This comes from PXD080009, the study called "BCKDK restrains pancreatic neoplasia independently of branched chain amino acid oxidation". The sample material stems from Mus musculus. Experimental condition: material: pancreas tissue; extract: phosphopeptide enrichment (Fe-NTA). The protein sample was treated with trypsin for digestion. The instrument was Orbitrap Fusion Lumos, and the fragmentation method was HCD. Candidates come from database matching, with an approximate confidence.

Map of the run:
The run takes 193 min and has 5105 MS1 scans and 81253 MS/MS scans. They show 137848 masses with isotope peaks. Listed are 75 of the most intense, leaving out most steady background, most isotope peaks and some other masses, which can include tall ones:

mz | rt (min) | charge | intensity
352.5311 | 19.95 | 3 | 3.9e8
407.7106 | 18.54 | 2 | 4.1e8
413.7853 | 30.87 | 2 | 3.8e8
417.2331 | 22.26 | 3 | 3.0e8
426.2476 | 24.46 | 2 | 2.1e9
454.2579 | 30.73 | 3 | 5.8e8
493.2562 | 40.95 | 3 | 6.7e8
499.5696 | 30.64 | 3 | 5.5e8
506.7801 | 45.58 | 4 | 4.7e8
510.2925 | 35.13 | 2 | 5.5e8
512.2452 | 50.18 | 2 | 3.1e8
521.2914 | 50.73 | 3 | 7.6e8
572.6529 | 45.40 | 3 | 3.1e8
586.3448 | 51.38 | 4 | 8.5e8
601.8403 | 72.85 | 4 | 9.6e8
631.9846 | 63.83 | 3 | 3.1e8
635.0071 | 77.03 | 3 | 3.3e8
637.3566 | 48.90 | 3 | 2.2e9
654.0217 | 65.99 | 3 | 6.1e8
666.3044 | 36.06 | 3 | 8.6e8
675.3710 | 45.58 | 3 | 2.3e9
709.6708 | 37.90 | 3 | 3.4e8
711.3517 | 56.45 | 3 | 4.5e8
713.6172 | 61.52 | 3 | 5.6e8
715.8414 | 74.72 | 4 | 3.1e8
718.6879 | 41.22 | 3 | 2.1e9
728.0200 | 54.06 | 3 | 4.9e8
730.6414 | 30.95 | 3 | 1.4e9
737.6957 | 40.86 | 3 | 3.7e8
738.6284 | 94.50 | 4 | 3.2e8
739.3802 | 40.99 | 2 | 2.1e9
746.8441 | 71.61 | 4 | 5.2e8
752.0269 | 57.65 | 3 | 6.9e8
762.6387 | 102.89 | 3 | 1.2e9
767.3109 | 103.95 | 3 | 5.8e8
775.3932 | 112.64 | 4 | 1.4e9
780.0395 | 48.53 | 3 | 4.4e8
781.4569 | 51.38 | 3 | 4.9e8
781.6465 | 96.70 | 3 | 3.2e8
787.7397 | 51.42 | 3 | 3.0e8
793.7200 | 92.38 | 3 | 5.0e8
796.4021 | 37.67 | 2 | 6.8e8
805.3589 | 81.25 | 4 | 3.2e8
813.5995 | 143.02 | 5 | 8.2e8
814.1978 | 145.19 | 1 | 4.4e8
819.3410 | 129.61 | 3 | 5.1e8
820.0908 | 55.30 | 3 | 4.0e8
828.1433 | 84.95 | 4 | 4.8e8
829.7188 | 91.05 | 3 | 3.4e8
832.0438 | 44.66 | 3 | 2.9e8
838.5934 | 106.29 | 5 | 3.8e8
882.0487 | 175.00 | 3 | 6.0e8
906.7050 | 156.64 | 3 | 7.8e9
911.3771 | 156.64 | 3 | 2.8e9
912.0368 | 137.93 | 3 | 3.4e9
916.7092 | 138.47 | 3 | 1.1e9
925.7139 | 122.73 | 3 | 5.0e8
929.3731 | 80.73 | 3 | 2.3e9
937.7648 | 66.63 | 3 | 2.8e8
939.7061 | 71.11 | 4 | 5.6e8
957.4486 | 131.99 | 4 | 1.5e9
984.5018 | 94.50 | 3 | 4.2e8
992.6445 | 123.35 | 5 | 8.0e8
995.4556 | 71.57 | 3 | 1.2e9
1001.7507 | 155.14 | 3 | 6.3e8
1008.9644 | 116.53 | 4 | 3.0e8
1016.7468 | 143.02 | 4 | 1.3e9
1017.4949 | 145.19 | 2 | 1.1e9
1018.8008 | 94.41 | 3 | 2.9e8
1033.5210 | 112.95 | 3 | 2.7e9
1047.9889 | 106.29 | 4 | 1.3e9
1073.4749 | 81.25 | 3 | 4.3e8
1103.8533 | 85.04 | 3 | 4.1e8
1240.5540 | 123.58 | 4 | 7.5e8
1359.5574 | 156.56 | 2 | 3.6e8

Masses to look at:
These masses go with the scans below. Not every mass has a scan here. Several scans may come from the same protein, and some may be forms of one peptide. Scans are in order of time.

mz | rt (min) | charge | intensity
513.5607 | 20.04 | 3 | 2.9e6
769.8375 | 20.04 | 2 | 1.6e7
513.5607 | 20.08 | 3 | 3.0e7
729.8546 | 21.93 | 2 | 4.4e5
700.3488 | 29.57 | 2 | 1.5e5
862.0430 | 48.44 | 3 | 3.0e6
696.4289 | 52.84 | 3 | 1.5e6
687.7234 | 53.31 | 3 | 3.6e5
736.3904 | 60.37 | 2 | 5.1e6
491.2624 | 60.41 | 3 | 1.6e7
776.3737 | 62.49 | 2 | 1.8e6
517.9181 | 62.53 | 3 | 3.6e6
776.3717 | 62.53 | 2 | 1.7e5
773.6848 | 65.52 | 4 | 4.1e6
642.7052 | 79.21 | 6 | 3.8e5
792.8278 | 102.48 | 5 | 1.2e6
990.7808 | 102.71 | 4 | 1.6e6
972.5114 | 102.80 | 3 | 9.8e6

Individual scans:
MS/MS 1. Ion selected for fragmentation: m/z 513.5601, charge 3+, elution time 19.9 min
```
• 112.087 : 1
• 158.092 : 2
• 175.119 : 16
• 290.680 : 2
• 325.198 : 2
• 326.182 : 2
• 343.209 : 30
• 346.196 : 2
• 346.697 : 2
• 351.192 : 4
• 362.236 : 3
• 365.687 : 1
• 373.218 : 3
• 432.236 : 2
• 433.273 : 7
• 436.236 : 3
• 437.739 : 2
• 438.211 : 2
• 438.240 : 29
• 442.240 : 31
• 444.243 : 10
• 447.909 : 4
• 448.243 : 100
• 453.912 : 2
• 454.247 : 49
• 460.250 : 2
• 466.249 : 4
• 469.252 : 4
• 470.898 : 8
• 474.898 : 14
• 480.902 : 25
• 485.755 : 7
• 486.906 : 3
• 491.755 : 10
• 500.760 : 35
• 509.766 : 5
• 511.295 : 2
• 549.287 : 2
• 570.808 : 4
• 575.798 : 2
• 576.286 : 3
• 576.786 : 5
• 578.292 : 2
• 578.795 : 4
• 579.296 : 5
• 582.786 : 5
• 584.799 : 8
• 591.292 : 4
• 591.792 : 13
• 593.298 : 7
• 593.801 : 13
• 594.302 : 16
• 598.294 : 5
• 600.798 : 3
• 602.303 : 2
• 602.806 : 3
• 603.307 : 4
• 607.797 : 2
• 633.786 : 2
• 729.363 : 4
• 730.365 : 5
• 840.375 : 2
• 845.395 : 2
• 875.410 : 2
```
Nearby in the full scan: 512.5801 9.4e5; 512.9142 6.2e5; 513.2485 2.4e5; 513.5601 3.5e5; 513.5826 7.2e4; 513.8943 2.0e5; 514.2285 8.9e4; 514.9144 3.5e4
Assignments: 175.119 = y1 +R | 343.209 = y3 +PA | 362.236 = b1 +(tmtpro)-G | 433.273 = b2 +A | 158.092 = y1-NH3 | 325.198 = y3-H2O | 326.182 = y3-NH3 | 469.252 = y5-H3PO4 | 598.294 = y6-H3PO4 | 373.218 = b5-H3PO4++ | 437.739 = b6-H3PO4++ | 466.249 = b7-H3PO4++ | 633.786 = b10-H3PO4++ | 480.902 = precursor-H3PO4+++ | 112.087 = immonium R-NH3
Rank 1: (tmtpro)-GAS(ph)SREGS(ph)PAR
Certainty: 0.55
Competing matches: (tmtpro)-GASS(ph)REGS(ph)PAR [0.45]
These differ only in where the modification sits.

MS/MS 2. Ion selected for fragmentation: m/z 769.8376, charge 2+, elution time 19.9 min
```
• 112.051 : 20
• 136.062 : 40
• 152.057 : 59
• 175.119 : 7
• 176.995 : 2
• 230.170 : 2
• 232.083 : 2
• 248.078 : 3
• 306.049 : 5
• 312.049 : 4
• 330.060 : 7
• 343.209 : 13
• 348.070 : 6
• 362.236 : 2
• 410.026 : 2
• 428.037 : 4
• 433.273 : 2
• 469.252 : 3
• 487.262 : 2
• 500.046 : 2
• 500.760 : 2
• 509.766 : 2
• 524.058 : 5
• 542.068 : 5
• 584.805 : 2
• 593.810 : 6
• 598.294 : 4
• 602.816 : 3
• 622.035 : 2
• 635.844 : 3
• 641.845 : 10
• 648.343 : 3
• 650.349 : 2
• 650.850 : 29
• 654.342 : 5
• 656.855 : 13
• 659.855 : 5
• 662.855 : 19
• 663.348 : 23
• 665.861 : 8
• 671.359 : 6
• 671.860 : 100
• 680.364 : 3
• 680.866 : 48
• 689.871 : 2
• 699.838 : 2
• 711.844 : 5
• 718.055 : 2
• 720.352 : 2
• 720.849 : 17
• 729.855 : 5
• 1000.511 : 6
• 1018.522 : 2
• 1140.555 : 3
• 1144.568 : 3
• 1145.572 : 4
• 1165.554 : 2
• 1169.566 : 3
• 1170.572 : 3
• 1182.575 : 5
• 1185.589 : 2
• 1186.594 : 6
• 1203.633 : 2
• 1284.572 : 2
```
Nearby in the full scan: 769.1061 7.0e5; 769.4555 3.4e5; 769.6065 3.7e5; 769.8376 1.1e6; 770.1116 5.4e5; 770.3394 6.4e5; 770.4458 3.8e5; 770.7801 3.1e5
Assignments: 175.119 = y1 +R | 343.209 = y3 +PA | 362.236 = b1 +(tmtpro)-G | 433.273 = b2 +A | 469.252 = y5-H3PO4 | 598.294 = y6-H3PO4 | 720.849 = precursor-H3PO4++
Rank 1: (tmtpro)-GAS(ph)SREGS(ph)PAR
Certainty: 0.50
Competing matches: (tmtpro)-GASS(ph)REGS(ph)PAR [0.30]; (tmtpro)-GAS(ph)S(ph)REGSPAR [0.10]
These differ only in where the modification sits.

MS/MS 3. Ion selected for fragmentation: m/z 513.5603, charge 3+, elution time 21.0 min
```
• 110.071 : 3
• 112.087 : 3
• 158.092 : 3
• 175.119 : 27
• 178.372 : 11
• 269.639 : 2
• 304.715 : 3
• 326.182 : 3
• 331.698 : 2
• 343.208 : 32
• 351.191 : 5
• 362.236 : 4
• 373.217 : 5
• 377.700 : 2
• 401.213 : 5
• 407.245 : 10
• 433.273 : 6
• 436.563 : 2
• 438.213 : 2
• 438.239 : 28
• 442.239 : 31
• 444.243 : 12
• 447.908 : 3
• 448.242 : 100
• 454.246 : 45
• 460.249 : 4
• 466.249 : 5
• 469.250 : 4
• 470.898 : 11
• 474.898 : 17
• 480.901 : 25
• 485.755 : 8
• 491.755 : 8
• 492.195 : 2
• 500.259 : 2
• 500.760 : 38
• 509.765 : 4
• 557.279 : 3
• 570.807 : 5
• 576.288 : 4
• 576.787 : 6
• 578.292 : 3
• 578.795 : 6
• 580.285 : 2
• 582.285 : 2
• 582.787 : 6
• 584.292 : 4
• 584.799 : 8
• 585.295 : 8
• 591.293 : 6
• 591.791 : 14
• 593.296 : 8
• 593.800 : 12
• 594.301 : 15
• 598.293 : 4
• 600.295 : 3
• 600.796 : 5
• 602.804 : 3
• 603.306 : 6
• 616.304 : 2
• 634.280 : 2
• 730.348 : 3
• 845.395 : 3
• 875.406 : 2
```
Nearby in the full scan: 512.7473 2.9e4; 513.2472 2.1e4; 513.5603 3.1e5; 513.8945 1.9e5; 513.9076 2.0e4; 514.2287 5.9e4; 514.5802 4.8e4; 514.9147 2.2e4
Assignments: 175.119 = y1 +R | 343.208 = y3 +PA | 362.236 = b1 +(tmtpro)-G | 433.273 = b2 +A | 158.092 = y1-NH3 | 326.182 = y3-NH3 | 492.195 = y4-H2O | 469.250 = y5-H3PO4 | 598.293 = y6-H3PO4 | 377.700 = y7-H3PO4++ | 373.217 = b5-H3PO4++ | 466.249 = b7-H3PO4++ | 480.901 = precursor-H3PO4+++ | 112.087 = immonium R-NH3
Rank 1: (tmtpro)-GASS(ph)REGS(ph)PAR
Certainty: 0.55
Competing matches: (tmtpro)-GAS(ph)SREGS(ph)PAR [0.45]
These differ only in where the modification sits.

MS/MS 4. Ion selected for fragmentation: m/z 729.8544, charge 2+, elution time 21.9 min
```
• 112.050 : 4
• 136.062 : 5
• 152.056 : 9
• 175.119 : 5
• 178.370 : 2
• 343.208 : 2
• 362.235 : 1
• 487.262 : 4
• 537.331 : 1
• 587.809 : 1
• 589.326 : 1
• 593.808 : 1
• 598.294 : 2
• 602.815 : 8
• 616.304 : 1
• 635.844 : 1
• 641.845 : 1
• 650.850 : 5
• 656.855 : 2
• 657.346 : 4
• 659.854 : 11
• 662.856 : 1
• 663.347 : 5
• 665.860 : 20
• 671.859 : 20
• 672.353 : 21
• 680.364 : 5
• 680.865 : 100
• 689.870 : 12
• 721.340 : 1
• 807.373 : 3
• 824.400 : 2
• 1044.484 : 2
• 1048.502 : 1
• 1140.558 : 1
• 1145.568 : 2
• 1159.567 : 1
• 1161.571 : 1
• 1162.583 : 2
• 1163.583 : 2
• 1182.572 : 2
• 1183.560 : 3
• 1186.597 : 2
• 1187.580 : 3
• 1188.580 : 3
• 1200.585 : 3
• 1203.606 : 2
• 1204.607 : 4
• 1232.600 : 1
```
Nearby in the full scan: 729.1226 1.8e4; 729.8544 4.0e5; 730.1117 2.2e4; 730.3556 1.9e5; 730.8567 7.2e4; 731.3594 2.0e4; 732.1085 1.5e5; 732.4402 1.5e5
Assignments: 175.119 = y1 +R | 343.208 = y3 +PA | 487.262 = y5 +GS | 616.304 = y6 +E | 362.235 = b1 +(tmtpro)-G | 598.294 = y6-H2O | 589.326 = b4-H3PO4 | 593.808 = b10-H3PO4++ | 680.865 = precursor-H3PO4++ | 721.340 = precursor-NH3++
Rank 1: (tmtpro)-GAS(ph)SREGSPAR
Certainty: 0.50
Competing matches: (tmtpro)-GASS(ph)REGSPAR [0.50]
These differ only in where the modification sits.

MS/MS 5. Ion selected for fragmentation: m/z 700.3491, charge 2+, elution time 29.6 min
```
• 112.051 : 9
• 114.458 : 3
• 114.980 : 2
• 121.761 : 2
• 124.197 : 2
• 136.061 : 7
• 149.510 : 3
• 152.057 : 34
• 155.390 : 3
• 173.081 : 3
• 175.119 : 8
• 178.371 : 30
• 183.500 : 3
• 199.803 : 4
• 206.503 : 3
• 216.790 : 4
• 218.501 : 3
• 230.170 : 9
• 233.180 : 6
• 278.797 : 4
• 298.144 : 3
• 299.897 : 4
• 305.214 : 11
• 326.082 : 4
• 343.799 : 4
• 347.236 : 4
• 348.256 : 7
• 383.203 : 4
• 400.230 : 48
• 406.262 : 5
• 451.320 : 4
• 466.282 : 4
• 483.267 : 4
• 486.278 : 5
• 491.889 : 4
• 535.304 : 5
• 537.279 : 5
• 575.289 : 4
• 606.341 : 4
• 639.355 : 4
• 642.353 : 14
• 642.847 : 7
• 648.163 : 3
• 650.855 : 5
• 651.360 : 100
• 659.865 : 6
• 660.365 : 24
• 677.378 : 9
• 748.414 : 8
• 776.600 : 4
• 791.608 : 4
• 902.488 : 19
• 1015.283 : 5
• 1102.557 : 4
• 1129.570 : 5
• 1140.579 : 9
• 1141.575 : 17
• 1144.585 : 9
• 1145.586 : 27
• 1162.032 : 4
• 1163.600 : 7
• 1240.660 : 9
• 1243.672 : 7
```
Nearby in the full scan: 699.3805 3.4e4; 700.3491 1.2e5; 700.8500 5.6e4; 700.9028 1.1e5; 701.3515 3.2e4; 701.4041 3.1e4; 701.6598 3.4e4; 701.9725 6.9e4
Assignments: 175.119 = y1 +R | 400.230 = y3 +PQ | 406.262 = b1 +(tmtpro)-T | 535.304 = b2 +E | 606.341 = b3 +A | 677.378 = b4 +A | 748.414 = b5 +A | 383.203 = y3-NH3 | 483.267 = y4-H3PO4 | 902.488 = b7-H3PO4 | 651.360 = precursor-H3PO4++ | 305.214 = intact tag
Rank 1: (tmtpro)-TEAAAAT(ph)PQR
Certainty: 0.99

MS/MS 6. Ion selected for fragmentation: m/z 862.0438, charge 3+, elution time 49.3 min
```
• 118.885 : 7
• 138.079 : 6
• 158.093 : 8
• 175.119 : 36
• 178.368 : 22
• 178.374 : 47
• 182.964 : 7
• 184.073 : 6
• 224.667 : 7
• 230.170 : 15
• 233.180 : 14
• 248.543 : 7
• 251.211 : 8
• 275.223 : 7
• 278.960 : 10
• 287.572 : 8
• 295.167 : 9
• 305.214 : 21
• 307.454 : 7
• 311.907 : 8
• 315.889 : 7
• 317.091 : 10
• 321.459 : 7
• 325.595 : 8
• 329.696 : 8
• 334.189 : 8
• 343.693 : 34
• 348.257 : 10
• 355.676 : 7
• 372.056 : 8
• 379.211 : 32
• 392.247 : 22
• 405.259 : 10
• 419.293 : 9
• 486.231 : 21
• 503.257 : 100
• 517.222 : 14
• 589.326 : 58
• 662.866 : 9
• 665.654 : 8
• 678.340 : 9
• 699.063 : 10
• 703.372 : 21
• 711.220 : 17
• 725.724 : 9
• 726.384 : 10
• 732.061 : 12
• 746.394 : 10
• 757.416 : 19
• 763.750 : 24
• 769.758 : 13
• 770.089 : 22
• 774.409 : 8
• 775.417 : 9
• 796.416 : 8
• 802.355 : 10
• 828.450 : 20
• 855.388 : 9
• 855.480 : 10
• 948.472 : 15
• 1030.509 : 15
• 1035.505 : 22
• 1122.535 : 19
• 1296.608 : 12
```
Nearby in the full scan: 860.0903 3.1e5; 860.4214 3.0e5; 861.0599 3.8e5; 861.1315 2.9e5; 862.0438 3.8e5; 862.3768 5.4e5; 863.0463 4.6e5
Assignments: 175.119 = y1 +R | 503.257 = y5 | 703.372 = y7 +SL | 774.409 = y8 +A | 948.472 = y10 +SS | 1035.505 = y11 +S | 1122.535 = y12 +S | 1296.608 = y14 +SS | 392.247 = b1 +(tmtpro)-S | 855.388 = b5 | 158.093 = y1-NH3 | 486.231 = y5-NH3 | 589.326 = b3-H3PO4 | 757.416 = b5-H3PO4 | 828.450 = b6-H3PO4 | 1030.509 = b8-H3PO4 | 305.214 = intact tag
Rank 1: (tmtpro)-SQS(ph)PAASDC(cam)SSSSSSASLPSSGR
Certainty: 0.95

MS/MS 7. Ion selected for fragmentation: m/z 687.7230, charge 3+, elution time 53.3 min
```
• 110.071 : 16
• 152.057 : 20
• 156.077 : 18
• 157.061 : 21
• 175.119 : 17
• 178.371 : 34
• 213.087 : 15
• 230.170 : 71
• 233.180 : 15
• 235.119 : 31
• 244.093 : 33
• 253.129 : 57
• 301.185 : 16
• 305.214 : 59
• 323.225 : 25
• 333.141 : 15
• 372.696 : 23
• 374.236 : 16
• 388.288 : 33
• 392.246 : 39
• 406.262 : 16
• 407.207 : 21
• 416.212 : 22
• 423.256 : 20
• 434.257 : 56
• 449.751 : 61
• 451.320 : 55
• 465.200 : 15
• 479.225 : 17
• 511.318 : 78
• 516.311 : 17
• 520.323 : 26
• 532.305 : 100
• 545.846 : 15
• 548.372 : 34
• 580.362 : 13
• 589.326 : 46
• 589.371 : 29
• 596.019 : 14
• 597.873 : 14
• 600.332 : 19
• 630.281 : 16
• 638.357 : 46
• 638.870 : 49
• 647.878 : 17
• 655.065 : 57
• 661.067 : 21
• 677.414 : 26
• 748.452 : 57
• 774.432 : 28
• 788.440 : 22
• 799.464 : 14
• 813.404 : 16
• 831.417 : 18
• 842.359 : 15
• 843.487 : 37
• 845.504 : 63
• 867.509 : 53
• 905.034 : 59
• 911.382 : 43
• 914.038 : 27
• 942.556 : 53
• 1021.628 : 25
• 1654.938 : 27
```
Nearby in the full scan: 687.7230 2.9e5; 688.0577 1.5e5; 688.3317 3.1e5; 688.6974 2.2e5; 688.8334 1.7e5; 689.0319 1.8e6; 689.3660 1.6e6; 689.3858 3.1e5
Assignments: 451.320 = y1 +K(tmtpro) | 580.362 = y2 +E | 748.452 = y4 +PA | 845.504 = y5 +P | 423.256 = y5++ | 942.556 = y6 +P | 392.246 = b1 +(tmtpro)-S | 1021.628 = b4-H3PO4 | 511.318 = b4-H3PO4++ | 655.065 = precursor-H3PO4+++ | 305.214 = intact tag
Rank 1: (tmtpro)-SQK(tmtpro)S(ph)PPPAEK(tmtpro)
Certainty: 0.90

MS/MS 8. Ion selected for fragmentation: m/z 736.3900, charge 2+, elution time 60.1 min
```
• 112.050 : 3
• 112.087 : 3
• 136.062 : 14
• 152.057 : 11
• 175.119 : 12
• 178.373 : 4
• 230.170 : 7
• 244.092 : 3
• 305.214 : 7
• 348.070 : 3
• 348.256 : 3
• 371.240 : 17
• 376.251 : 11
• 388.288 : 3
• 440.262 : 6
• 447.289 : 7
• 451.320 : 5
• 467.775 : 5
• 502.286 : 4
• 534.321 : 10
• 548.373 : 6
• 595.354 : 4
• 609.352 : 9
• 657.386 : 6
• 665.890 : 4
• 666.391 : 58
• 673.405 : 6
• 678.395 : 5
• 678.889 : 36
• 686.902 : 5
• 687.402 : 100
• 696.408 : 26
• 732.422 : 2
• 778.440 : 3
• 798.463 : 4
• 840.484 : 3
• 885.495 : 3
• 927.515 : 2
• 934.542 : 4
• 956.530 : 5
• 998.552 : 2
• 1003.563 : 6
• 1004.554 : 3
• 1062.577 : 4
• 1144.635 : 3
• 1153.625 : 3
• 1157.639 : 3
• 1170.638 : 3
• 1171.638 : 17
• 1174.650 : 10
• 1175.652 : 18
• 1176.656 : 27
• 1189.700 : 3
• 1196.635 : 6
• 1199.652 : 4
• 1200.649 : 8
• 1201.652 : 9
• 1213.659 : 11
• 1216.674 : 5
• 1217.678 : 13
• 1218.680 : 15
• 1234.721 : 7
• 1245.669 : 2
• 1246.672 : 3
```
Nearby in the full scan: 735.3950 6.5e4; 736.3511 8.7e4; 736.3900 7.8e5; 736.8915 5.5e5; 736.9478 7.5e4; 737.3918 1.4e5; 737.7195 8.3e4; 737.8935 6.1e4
Assignments: 175.119 = y1 +R | 371.240 = y3 +PV | 376.251 = b1 +(tmtpro)-A | 447.289 = b2 +A | 534.321 = b3 +S | 778.440 = b5 +PF | 934.542 = b6 +R | 467.775 = b6++ | 440.262 = y4-H3PO4 | 840.484 = y7-H3PO4 | 927.515 = y8-H3PO4 | 998.552 = y9-H3PO4 | 1003.563 = b7-H3PO4 | 502.286 = b7-H3PO4++ | 348.256 = a1 | 687.402 = precursor-H3PO4++ | 112.087 = immonium R-NH3 | 305.214 = intact tag
Rank 1: (tmtpro)-AASPFRS(ph)PVR
Certainty: 0.99

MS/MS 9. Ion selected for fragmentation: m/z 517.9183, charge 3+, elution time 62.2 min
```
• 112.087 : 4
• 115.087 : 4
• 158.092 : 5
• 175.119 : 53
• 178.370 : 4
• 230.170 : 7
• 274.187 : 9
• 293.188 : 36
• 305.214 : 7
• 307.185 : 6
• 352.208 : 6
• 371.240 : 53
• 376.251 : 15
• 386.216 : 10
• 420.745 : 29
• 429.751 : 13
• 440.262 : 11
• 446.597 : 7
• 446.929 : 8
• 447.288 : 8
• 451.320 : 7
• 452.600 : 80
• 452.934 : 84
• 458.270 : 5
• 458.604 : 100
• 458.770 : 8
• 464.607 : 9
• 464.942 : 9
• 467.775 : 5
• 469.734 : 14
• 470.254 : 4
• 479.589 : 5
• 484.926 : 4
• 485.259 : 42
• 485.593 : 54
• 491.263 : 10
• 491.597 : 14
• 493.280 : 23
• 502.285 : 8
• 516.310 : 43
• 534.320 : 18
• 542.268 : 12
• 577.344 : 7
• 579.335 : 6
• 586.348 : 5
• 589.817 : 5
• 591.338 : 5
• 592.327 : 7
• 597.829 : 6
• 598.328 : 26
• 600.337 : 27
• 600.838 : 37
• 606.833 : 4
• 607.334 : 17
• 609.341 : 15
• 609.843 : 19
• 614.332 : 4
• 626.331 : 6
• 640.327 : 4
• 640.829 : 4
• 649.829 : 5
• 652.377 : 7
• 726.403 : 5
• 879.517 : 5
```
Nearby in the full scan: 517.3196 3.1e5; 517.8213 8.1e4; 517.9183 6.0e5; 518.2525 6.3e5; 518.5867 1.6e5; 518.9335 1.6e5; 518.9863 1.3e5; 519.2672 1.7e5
Relative to scan 8, this peptide measures about 79.97 Da heavier. Shared peaks include that scan's b1, b2, y1 and y3.
Assignments: 175.119 = y1 +R | 274.187 = y2 +V | 371.240 = y3 +P | 469.734 = y7++ | 376.251 = b1 +(tmtpro)-A | 447.288 = b2 +A | 158.092 = y1-NH3 | 440.262 = y4-H3PO4 | 420.745 = y7-H3PO4++ | 516.310 = b3-H3PO4 | 458.770 = b6-H3PO4++ | 542.268 = b7-H3PO4++ | 640.327 = b9-H3PO4++ | 485.259 = precursor-H3PO4+++ | 112.087 = immonium R-NH3 | 305.214 = intact tag | 485.593 = precursor-H3PO4+++ isotope | 640.829 = b9-H3PO4++ isotope
Rank 1: (tmtpro)-AAS(ph)PFRS(ph)PVR
Certainty: 0.99

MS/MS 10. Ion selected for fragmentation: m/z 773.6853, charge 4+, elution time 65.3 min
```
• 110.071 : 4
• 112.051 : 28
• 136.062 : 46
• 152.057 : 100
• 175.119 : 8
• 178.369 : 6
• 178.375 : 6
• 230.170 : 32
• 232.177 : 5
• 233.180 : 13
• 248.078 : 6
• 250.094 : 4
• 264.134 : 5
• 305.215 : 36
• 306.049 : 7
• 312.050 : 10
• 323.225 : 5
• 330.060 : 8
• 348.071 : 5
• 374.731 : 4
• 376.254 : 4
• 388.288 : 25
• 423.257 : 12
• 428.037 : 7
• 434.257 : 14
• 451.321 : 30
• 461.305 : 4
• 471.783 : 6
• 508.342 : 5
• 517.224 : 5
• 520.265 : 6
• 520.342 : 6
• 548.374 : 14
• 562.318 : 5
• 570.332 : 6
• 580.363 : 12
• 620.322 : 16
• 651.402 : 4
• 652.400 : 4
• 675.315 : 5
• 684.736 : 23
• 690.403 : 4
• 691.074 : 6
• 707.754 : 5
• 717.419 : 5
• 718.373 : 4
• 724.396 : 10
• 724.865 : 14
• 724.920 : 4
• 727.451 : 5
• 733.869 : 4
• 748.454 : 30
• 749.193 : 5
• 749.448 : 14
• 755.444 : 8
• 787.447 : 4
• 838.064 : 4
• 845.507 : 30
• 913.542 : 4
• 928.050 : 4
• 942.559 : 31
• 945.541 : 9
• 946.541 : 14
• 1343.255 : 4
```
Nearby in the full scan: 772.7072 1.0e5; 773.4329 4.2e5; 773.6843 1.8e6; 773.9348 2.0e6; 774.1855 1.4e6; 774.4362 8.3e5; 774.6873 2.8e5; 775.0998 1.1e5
Relative to scan 7, the neutral mass is about 1030.56 Da heavier. The peaks in common include that scan's y1, y2, y4, y5, y5++ and y6.
Assignments: 451.321 = y1 +K(tmtpro) | 580.363 = y2 +E | 651.402 = y3 +A | 748.454 = y4 +P | 374.731 = y4++ | 845.507 = y5 +P | 423.257 = y5++ | 942.559 = y6 +P | 471.783 = y6++ | 434.257 = b1 +(tmtpro)-E | 620.322 = b3 +AD | 570.332 = b5++ +SK(tmtpro) | 928.050 = y12-H3PO4++ | 749.193 = precursor-H3PO4++++ | 305.215 = intact tag | 749.448 = precursor-H3PO4++++ isotope
Rank 1: (tmtpro)-EADSK(tmtpro)PVSQK(tmtpro)S(ph)PPPAEK(tmtpro)
Certainty: 0.80
Competing matches: (tmtpro)-EADSK(tmtpro)PVS(ph)QK(tmtpro)SPPPAEK(tmtpro) [0.15]
These differ only in where the modification sits.

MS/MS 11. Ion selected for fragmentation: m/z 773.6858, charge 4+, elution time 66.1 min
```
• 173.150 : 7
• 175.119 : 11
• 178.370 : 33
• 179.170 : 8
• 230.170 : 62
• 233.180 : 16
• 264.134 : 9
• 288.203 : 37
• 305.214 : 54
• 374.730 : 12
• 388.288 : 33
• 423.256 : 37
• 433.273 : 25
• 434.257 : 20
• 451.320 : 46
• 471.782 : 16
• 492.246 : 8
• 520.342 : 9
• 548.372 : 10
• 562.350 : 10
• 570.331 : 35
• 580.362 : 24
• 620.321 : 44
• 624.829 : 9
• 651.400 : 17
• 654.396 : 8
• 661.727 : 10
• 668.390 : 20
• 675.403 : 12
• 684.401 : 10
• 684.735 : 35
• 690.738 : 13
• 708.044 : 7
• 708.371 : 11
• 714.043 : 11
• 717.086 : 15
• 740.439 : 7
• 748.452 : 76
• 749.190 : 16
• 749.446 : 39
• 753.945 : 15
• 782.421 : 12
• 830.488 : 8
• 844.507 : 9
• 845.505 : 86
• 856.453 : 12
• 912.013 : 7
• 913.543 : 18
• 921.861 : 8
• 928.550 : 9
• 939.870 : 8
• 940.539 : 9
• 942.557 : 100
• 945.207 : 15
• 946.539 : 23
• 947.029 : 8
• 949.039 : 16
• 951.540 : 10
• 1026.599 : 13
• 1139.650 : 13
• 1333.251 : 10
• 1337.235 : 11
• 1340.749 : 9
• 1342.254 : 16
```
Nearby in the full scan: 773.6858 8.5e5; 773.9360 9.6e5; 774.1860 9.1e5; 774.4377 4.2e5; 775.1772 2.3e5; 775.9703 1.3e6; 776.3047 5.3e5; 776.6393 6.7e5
Compared with scan 7, the neutral mass is about 1030.57 Da heavier. Recurring here: that scan's y1, y2, y4, y5, y5++ and y6.
Assignments: 451.320 = y1 +K(tmtpro) | 580.362 = y2 +E | 651.400 = y3 +A | 748.452 = y4 +P | 374.730 = y4++ | 845.505 = y5 +P | 423.256 = y5++ | 942.557 = y6 +P | 471.782 = y6++ | 434.257 = b1 +(tmtpro)-E | 620.321 = b3 +AD | 1139.650 = b5 +SK(tmtpro) | 570.331 = b5++ | 668.390 = b7++ +PV | 661.727 = b10+++ +SQK(tmtpro) | 562.350 = y2-H2O | 1026.599 = b11-H3PO4++ | 749.190 = precursor-H3PO4++++ | 492.246 = PPPAE internal | 520.342 = SK(tmtpro) internal | 305.214 = intact tag | 749.446 = precursor-H3PO4++++ isotope
Rank 1: (tmtpro)-EADSK(tmtpro)PVSQK(tmtpro)S(ph)PPPAEK(tmtpro)
Certainty: 0.80
Competing matches: (tmtpro)-EADSK(tmtpro)PVS(ph)QK(tmtpro)SPPPAEK(tmtpro) [0.15]
These differ only in where the modification sits.

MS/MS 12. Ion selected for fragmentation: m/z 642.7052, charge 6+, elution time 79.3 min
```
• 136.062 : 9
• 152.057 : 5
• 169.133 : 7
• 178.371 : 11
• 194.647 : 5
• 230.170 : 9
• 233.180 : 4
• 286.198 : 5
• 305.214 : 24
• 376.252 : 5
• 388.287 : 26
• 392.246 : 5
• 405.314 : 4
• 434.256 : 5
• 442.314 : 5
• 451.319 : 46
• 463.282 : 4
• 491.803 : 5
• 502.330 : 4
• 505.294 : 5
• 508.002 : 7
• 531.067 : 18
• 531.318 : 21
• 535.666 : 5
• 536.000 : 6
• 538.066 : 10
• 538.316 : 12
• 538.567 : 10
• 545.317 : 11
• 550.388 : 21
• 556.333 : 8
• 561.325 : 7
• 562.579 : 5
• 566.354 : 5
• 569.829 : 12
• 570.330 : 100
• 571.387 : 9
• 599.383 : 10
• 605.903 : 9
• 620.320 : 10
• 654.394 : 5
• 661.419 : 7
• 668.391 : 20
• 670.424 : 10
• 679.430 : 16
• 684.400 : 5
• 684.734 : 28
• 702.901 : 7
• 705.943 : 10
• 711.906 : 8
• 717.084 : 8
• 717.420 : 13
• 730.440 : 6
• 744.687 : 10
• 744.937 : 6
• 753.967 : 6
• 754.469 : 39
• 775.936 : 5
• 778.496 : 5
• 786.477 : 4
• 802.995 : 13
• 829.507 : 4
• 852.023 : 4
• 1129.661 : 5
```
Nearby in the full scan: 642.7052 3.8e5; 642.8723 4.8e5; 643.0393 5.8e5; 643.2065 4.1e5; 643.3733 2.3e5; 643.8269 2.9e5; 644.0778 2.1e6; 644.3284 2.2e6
Assignments: 451.319 = y1 +K(tmtpro) | 550.388 = y2 +V | 679.430 = y3 +E | 778.496 = y4 +V | 605.903 = y5++ +K(tmtpro) | 670.424 = y6++ +E | 705.943 = y7++ +A | 754.469 = y8++ +P | 802.995 = y9++ +P | 535.666 = y9+++ | 434.256 = b1 +(tmtpro)-E | 505.294 = b2 +A | 620.320 = b3 +D | 570.330 = b5++ +SK(tmtpro) | 668.391 = b7++ +PV | 711.906 = b8++ +S | 775.936 = b9++ +Q | 661.419 = y3-H2O | 561.325 = b5-H2O++ | 702.901 = b8-H2O++ | 730.440 = PAEK(tmtpro) internal | 829.507 = PAEK(tmtpro)V internal | 305.214 = intact tag | 536.000 = y9+++ isotope
Rank 1: (tmtpro)-EADSK(tmtpro)PVSQK(tmtpro)S(ph)PPPAEK(tmtpro)VEVK(tmtpro)
Certainty: 0.90
Competing matches: (tmtpro)-EADSK(tmtpro)PVS(ph)QK(tmtpro)SPPPAEK(tmtpro)VEVK(tmtpro) [0.10]
These differ only in where the modification sits.

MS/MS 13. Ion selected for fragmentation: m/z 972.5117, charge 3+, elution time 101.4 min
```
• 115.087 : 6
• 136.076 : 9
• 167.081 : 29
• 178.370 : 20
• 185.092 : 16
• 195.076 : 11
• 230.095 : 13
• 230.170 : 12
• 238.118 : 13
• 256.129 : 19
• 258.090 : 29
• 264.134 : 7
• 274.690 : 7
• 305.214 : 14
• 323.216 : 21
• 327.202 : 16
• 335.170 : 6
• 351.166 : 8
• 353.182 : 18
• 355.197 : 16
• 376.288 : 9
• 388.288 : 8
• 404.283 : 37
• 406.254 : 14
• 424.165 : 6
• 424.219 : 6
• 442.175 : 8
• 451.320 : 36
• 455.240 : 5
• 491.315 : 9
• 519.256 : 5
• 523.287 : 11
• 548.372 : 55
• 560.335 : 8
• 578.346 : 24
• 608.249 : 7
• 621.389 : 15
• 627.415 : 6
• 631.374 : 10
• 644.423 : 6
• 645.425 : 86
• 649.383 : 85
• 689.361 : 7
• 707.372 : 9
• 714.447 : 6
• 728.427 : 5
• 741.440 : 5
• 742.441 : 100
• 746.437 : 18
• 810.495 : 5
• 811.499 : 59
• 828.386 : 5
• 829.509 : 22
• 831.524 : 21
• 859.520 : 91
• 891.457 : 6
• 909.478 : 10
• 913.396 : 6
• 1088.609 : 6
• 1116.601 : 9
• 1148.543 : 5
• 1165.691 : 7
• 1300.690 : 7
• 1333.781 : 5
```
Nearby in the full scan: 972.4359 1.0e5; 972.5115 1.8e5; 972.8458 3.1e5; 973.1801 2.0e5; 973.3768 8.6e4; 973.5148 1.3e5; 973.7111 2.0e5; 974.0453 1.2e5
Assignments: 451.320 = y1 +K(tmtpro) | 548.372 = y2 +P | 274.690 = y2++ | 645.425 = y3 +P | 323.216 = y3++ | 909.478 = y5 +PS(ph) | 455.240 = y5++ | 404.283 = b1 +(tmtpro)-V | 491.315 = b2 +S | 578.346 = b3 +S | 649.383 = b4 +A | 746.437 = b5 +P | 859.520 = b6 +I | 1116.601 = b8 +PC(cam) | 1300.690 = b10 +PS | 627.415 = y3-H2O | 714.447 = y4-H3PO4 | 811.499 = y5-H3PO4 | 406.254 = y5-H3PO4++ | 1165.691 = y9-H3PO4 | 1333.781 = y11-H3PO4 | 707.372 = y11-H2O++ | 560.335 = b3-H2O | 631.374 = b4-H2O | 728.427 = b5-H2O | 376.288 = a1 | 621.389 = a4 | 831.524 = a6 | 1088.609 = a8 | 167.081 = PS-H2O internal | 185.092 = PS internal | 230.095 = PC(cam)-CO internal | 238.118 = SAP-H2O internal | 256.129 = SAP internal | 258.090 = PC(cam) internal | 353.182 = PSPA internal | 355.197 = PSAV internal | 424.219 = PAPSA internal | 442.175 = PC(cam)PS internal | 523.287 = PAPSAV internal | 305.214 = intact tag
Rank 1: (tmtpro)-VSSAPIPC(cam)PSPSPAPSAVPS(ph)PPK(tmtpro)
Certainty: 0.99

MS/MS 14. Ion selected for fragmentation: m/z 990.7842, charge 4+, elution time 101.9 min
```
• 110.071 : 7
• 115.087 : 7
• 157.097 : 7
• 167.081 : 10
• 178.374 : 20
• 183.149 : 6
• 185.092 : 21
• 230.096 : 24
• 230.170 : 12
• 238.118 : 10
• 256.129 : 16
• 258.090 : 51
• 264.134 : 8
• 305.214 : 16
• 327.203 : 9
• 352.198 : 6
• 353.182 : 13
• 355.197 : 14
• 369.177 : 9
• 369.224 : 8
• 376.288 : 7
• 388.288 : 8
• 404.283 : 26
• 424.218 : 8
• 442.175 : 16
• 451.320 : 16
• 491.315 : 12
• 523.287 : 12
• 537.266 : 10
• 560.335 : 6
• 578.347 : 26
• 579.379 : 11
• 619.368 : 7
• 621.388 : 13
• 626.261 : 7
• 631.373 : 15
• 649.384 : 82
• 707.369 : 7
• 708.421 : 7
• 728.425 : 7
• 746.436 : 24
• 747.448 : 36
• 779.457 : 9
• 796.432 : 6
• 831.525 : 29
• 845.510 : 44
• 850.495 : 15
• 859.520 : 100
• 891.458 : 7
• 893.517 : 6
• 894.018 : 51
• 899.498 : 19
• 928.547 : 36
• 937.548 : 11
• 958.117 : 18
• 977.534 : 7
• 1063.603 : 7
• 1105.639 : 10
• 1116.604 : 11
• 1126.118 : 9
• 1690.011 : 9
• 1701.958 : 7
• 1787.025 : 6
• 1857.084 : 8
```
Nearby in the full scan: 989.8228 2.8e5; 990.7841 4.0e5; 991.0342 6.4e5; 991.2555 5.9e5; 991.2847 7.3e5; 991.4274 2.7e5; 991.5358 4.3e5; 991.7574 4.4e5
Against scan 13, this peptide measures about 1044.59 Da heavier. Shared peaks include that scan's b1, b2, b3, b4, b5, b6, b8 and y1. Shifted by that mass, divided by the ion's charge: that scan's y3 to 1690.011 (y10 here), y3++ to 845.510 (y10++ here), y5++ to 977.534 (y12++ here).
Assignments: 451.320 = y1 +K(tmtpro) | 579.379 = y2 +Q | 708.421 = y3 +E | 779.457 = y4 +A | 850.495 = y5 +A | 1063.603 = y7 +NV | 1690.011 = y10 +PPK(tmtpro) | 845.510 = y10++ | 977.534 = y12++ +PS(ph) | 404.283 = b1 +(tmtpro)-V | 491.315 = b2 +S | 578.347 = b3 +S | 649.384 = b4 +A | 746.436 = b5 +P | 859.520 = b6 +I | 1116.604 = b8 +PC(cam) | 928.547 = y12-H3PO4++ | 1105.639 = y16-H3PO4++ | 560.335 = b3-H2O | 631.373 = b4-H2O | 728.425 = b5-H2O | 376.288 = a1 | 621.388 = a4 | 831.525 = a6 | 157.097 = PS-CO internal | 167.081 = PS-H2O internal | 185.092 = PS internal | 230.096 = PC(cam)-CO internal | 238.118 = SAP-H2O internal | 256.129 = SAP internal | 258.090 = PC(cam) internal | 353.182 = PSPA internal | 355.197 = PSAV internal | 369.177 = PSPS internal | 424.218 = PAPSA internal | 442.175 = PC(cam)PS internal | 523.287 = PAPSAV internal | 537.266 = PSPSPA internal | 626.261 = PC(cam)PSPS internal | 305.214 = intact tag
Rank 1: (tmtpro)-VSSAPIPC(cam)PSPSPAPSAVPS(ph)PPK(tmtpro)NVAAEQK(tmtpro)
Certainty: 0.95

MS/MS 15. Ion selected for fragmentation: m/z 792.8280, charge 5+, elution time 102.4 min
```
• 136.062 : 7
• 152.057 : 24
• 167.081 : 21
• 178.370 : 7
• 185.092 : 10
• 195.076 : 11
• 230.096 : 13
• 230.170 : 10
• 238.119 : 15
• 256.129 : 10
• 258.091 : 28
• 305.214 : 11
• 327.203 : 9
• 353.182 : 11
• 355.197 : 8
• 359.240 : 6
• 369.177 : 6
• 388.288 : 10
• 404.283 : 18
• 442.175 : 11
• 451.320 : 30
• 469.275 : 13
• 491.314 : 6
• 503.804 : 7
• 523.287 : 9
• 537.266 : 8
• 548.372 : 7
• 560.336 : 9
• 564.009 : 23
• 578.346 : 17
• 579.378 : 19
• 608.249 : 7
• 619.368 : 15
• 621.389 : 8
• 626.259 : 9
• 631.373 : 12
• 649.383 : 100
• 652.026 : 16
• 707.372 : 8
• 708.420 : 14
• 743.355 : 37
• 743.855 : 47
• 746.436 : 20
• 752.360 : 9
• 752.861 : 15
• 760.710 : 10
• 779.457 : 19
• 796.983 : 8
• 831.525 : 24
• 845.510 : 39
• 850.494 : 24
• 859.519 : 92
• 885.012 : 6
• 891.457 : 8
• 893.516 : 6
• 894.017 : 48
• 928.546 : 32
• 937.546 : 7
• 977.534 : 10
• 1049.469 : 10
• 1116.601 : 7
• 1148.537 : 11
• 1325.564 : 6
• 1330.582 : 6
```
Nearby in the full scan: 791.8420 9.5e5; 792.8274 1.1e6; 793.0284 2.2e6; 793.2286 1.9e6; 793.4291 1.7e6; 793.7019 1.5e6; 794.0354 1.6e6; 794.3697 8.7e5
The same neutral mass as scan 14, in a different charge state and at about the same time. Shared peaks include scan 14's b8, y1, y2, y3, y4, y5, y10++ and y12++.
Assignments: 451.320 = y1 +K(tmtpro) | 579.378 = y2 +Q | 708.420 = y3 +E | 779.457 = y4 +A | 850.494 = y5 +A | 796.983 = y9++ | 845.510 = y10++ +P | 564.009 = y10+++ | 977.534 = y12++ +PS(ph) | 652.026 = y12+++ | 404.283 = b1 +(tmtpro)-V | 491.314 = b2 +S | 578.346 = b3 +S | 649.383 = b4 +A | 746.436 = b5 +P | 859.519 = b6 +I | 1116.601 = b8 +PC(cam) | 928.546 = y12-H3PO4++ | 560.336 = b3-H2O | 631.373 = b4-H2O | 621.389 = a4 | 831.525 = a6 | 167.081 = PS-H2O internal | 185.092 = PS internal | 230.096 = PC(cam)-CO internal | 238.119 = SAP-H2O internal | 256.129 = SAP internal | 258.091 = PC(cam) internal | 353.182 = PSPA internal | 355.197 = PSAV internal | 369.177 = PSPS internal | 442.175 = PC(cam)PS internal | 523.287 = PAPSAV internal | 537.266 = PSPSPA internal | 626.259 = PC(cam)PSPS internal | 305.214 = intact tag
Rank 1: (tmtpro)-VSSAPIPC(cam)PSPSPAPSAVPS(ph)PPK(tmtpro)NVAAEQK(tmtpro)
Certainty: 0.90
Competing matches: (tmtpro)-VSSAPIPC(cam)PS(ph)PSPAPSAVPSPPK(tmtpro)NVAAEQK(tmtpro) [0.05]
These differ only in where the modification sits.

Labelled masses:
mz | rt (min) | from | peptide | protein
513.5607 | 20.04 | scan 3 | (tmtpro)-GASS(ph)REGS(ph)PAR (site uncertain) | Bag3
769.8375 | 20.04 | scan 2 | (tmtpro)-GAS(ph)SREGS(ph)PAR (site uncertain) | Bag3
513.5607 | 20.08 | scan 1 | (tmtpro)-GAS(ph)SREGS(ph)PAR (site uncertain) | Bag3
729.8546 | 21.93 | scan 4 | (tmtpro)-GAS(ph)SREGSPAR (site uncertain) | Bag3
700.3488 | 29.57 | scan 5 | (tmtpro)-TEAAAAT(ph)PQR | Bag3
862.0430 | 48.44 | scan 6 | (tmtpro)-SQS(ph)PAASDC(cam)SSSSSSASLPSSGR | Bag3
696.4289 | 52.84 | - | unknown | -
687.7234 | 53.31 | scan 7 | (tmtpro)-SQK(tmtpro)S(ph)PPPAEK(tmtpro) | Bag3
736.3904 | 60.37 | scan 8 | (tmtpro)-AASPFRS(ph)PVR | Bag3
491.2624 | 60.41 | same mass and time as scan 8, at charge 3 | (tmtpro)-AASPFRS(ph)PVR | Bag3
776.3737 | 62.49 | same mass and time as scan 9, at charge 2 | (tmtpro)-AAS(ph)PFRS(ph)PVR | Bag3
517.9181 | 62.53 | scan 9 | (tmtpro)-AAS(ph)PFRS(ph)PVR | Bag3
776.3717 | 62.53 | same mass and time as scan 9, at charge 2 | (tmtpro)-AAS(ph)PFRS(ph)PVR | Bag3
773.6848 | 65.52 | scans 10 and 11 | (tmtpro)-EADSK(tmtpro)PVSQK(tmtpro)S(ph)PPPAEK(tmtpro) (site uncertain) | Bag3
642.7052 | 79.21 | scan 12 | (tmtpro)-EADSK(tmtpro)PVSQK(tmtpro)S(ph)PPPAEK(tmtpro)VEVK(tmtpro) (site uncertain) | Bag3
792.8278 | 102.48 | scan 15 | (tmtpro)-VSSAPIPC(cam)PSPSPAPSAVPS(ph)PPK(tmtpro)NVAAEQK(tmtpro) (site uncertain) | Bag3
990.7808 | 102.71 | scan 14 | (tmtpro)-VSSAPIPC(cam)PSPSPAPSAVPS(ph)PPK(tmtpro)NVAAEQK(tmtpro) | Bag3
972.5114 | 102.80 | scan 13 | (tmtpro)-VSSAPIPC(cam)PSPSPAPSAVPS(ph)PPK(tmtpro) | Bag3

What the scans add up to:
- Scans 1, 2, 3, 4, 5, 6, 7, 8, 9, 10, 11, 12, 13, 14 and 15: 9 peptides of BAG family molecular chaperone regulator 3 (Bag3, Q9JLV1). These scans cover residues 126-135, 177-199, 268-288 and 350-400 of its 577 residues.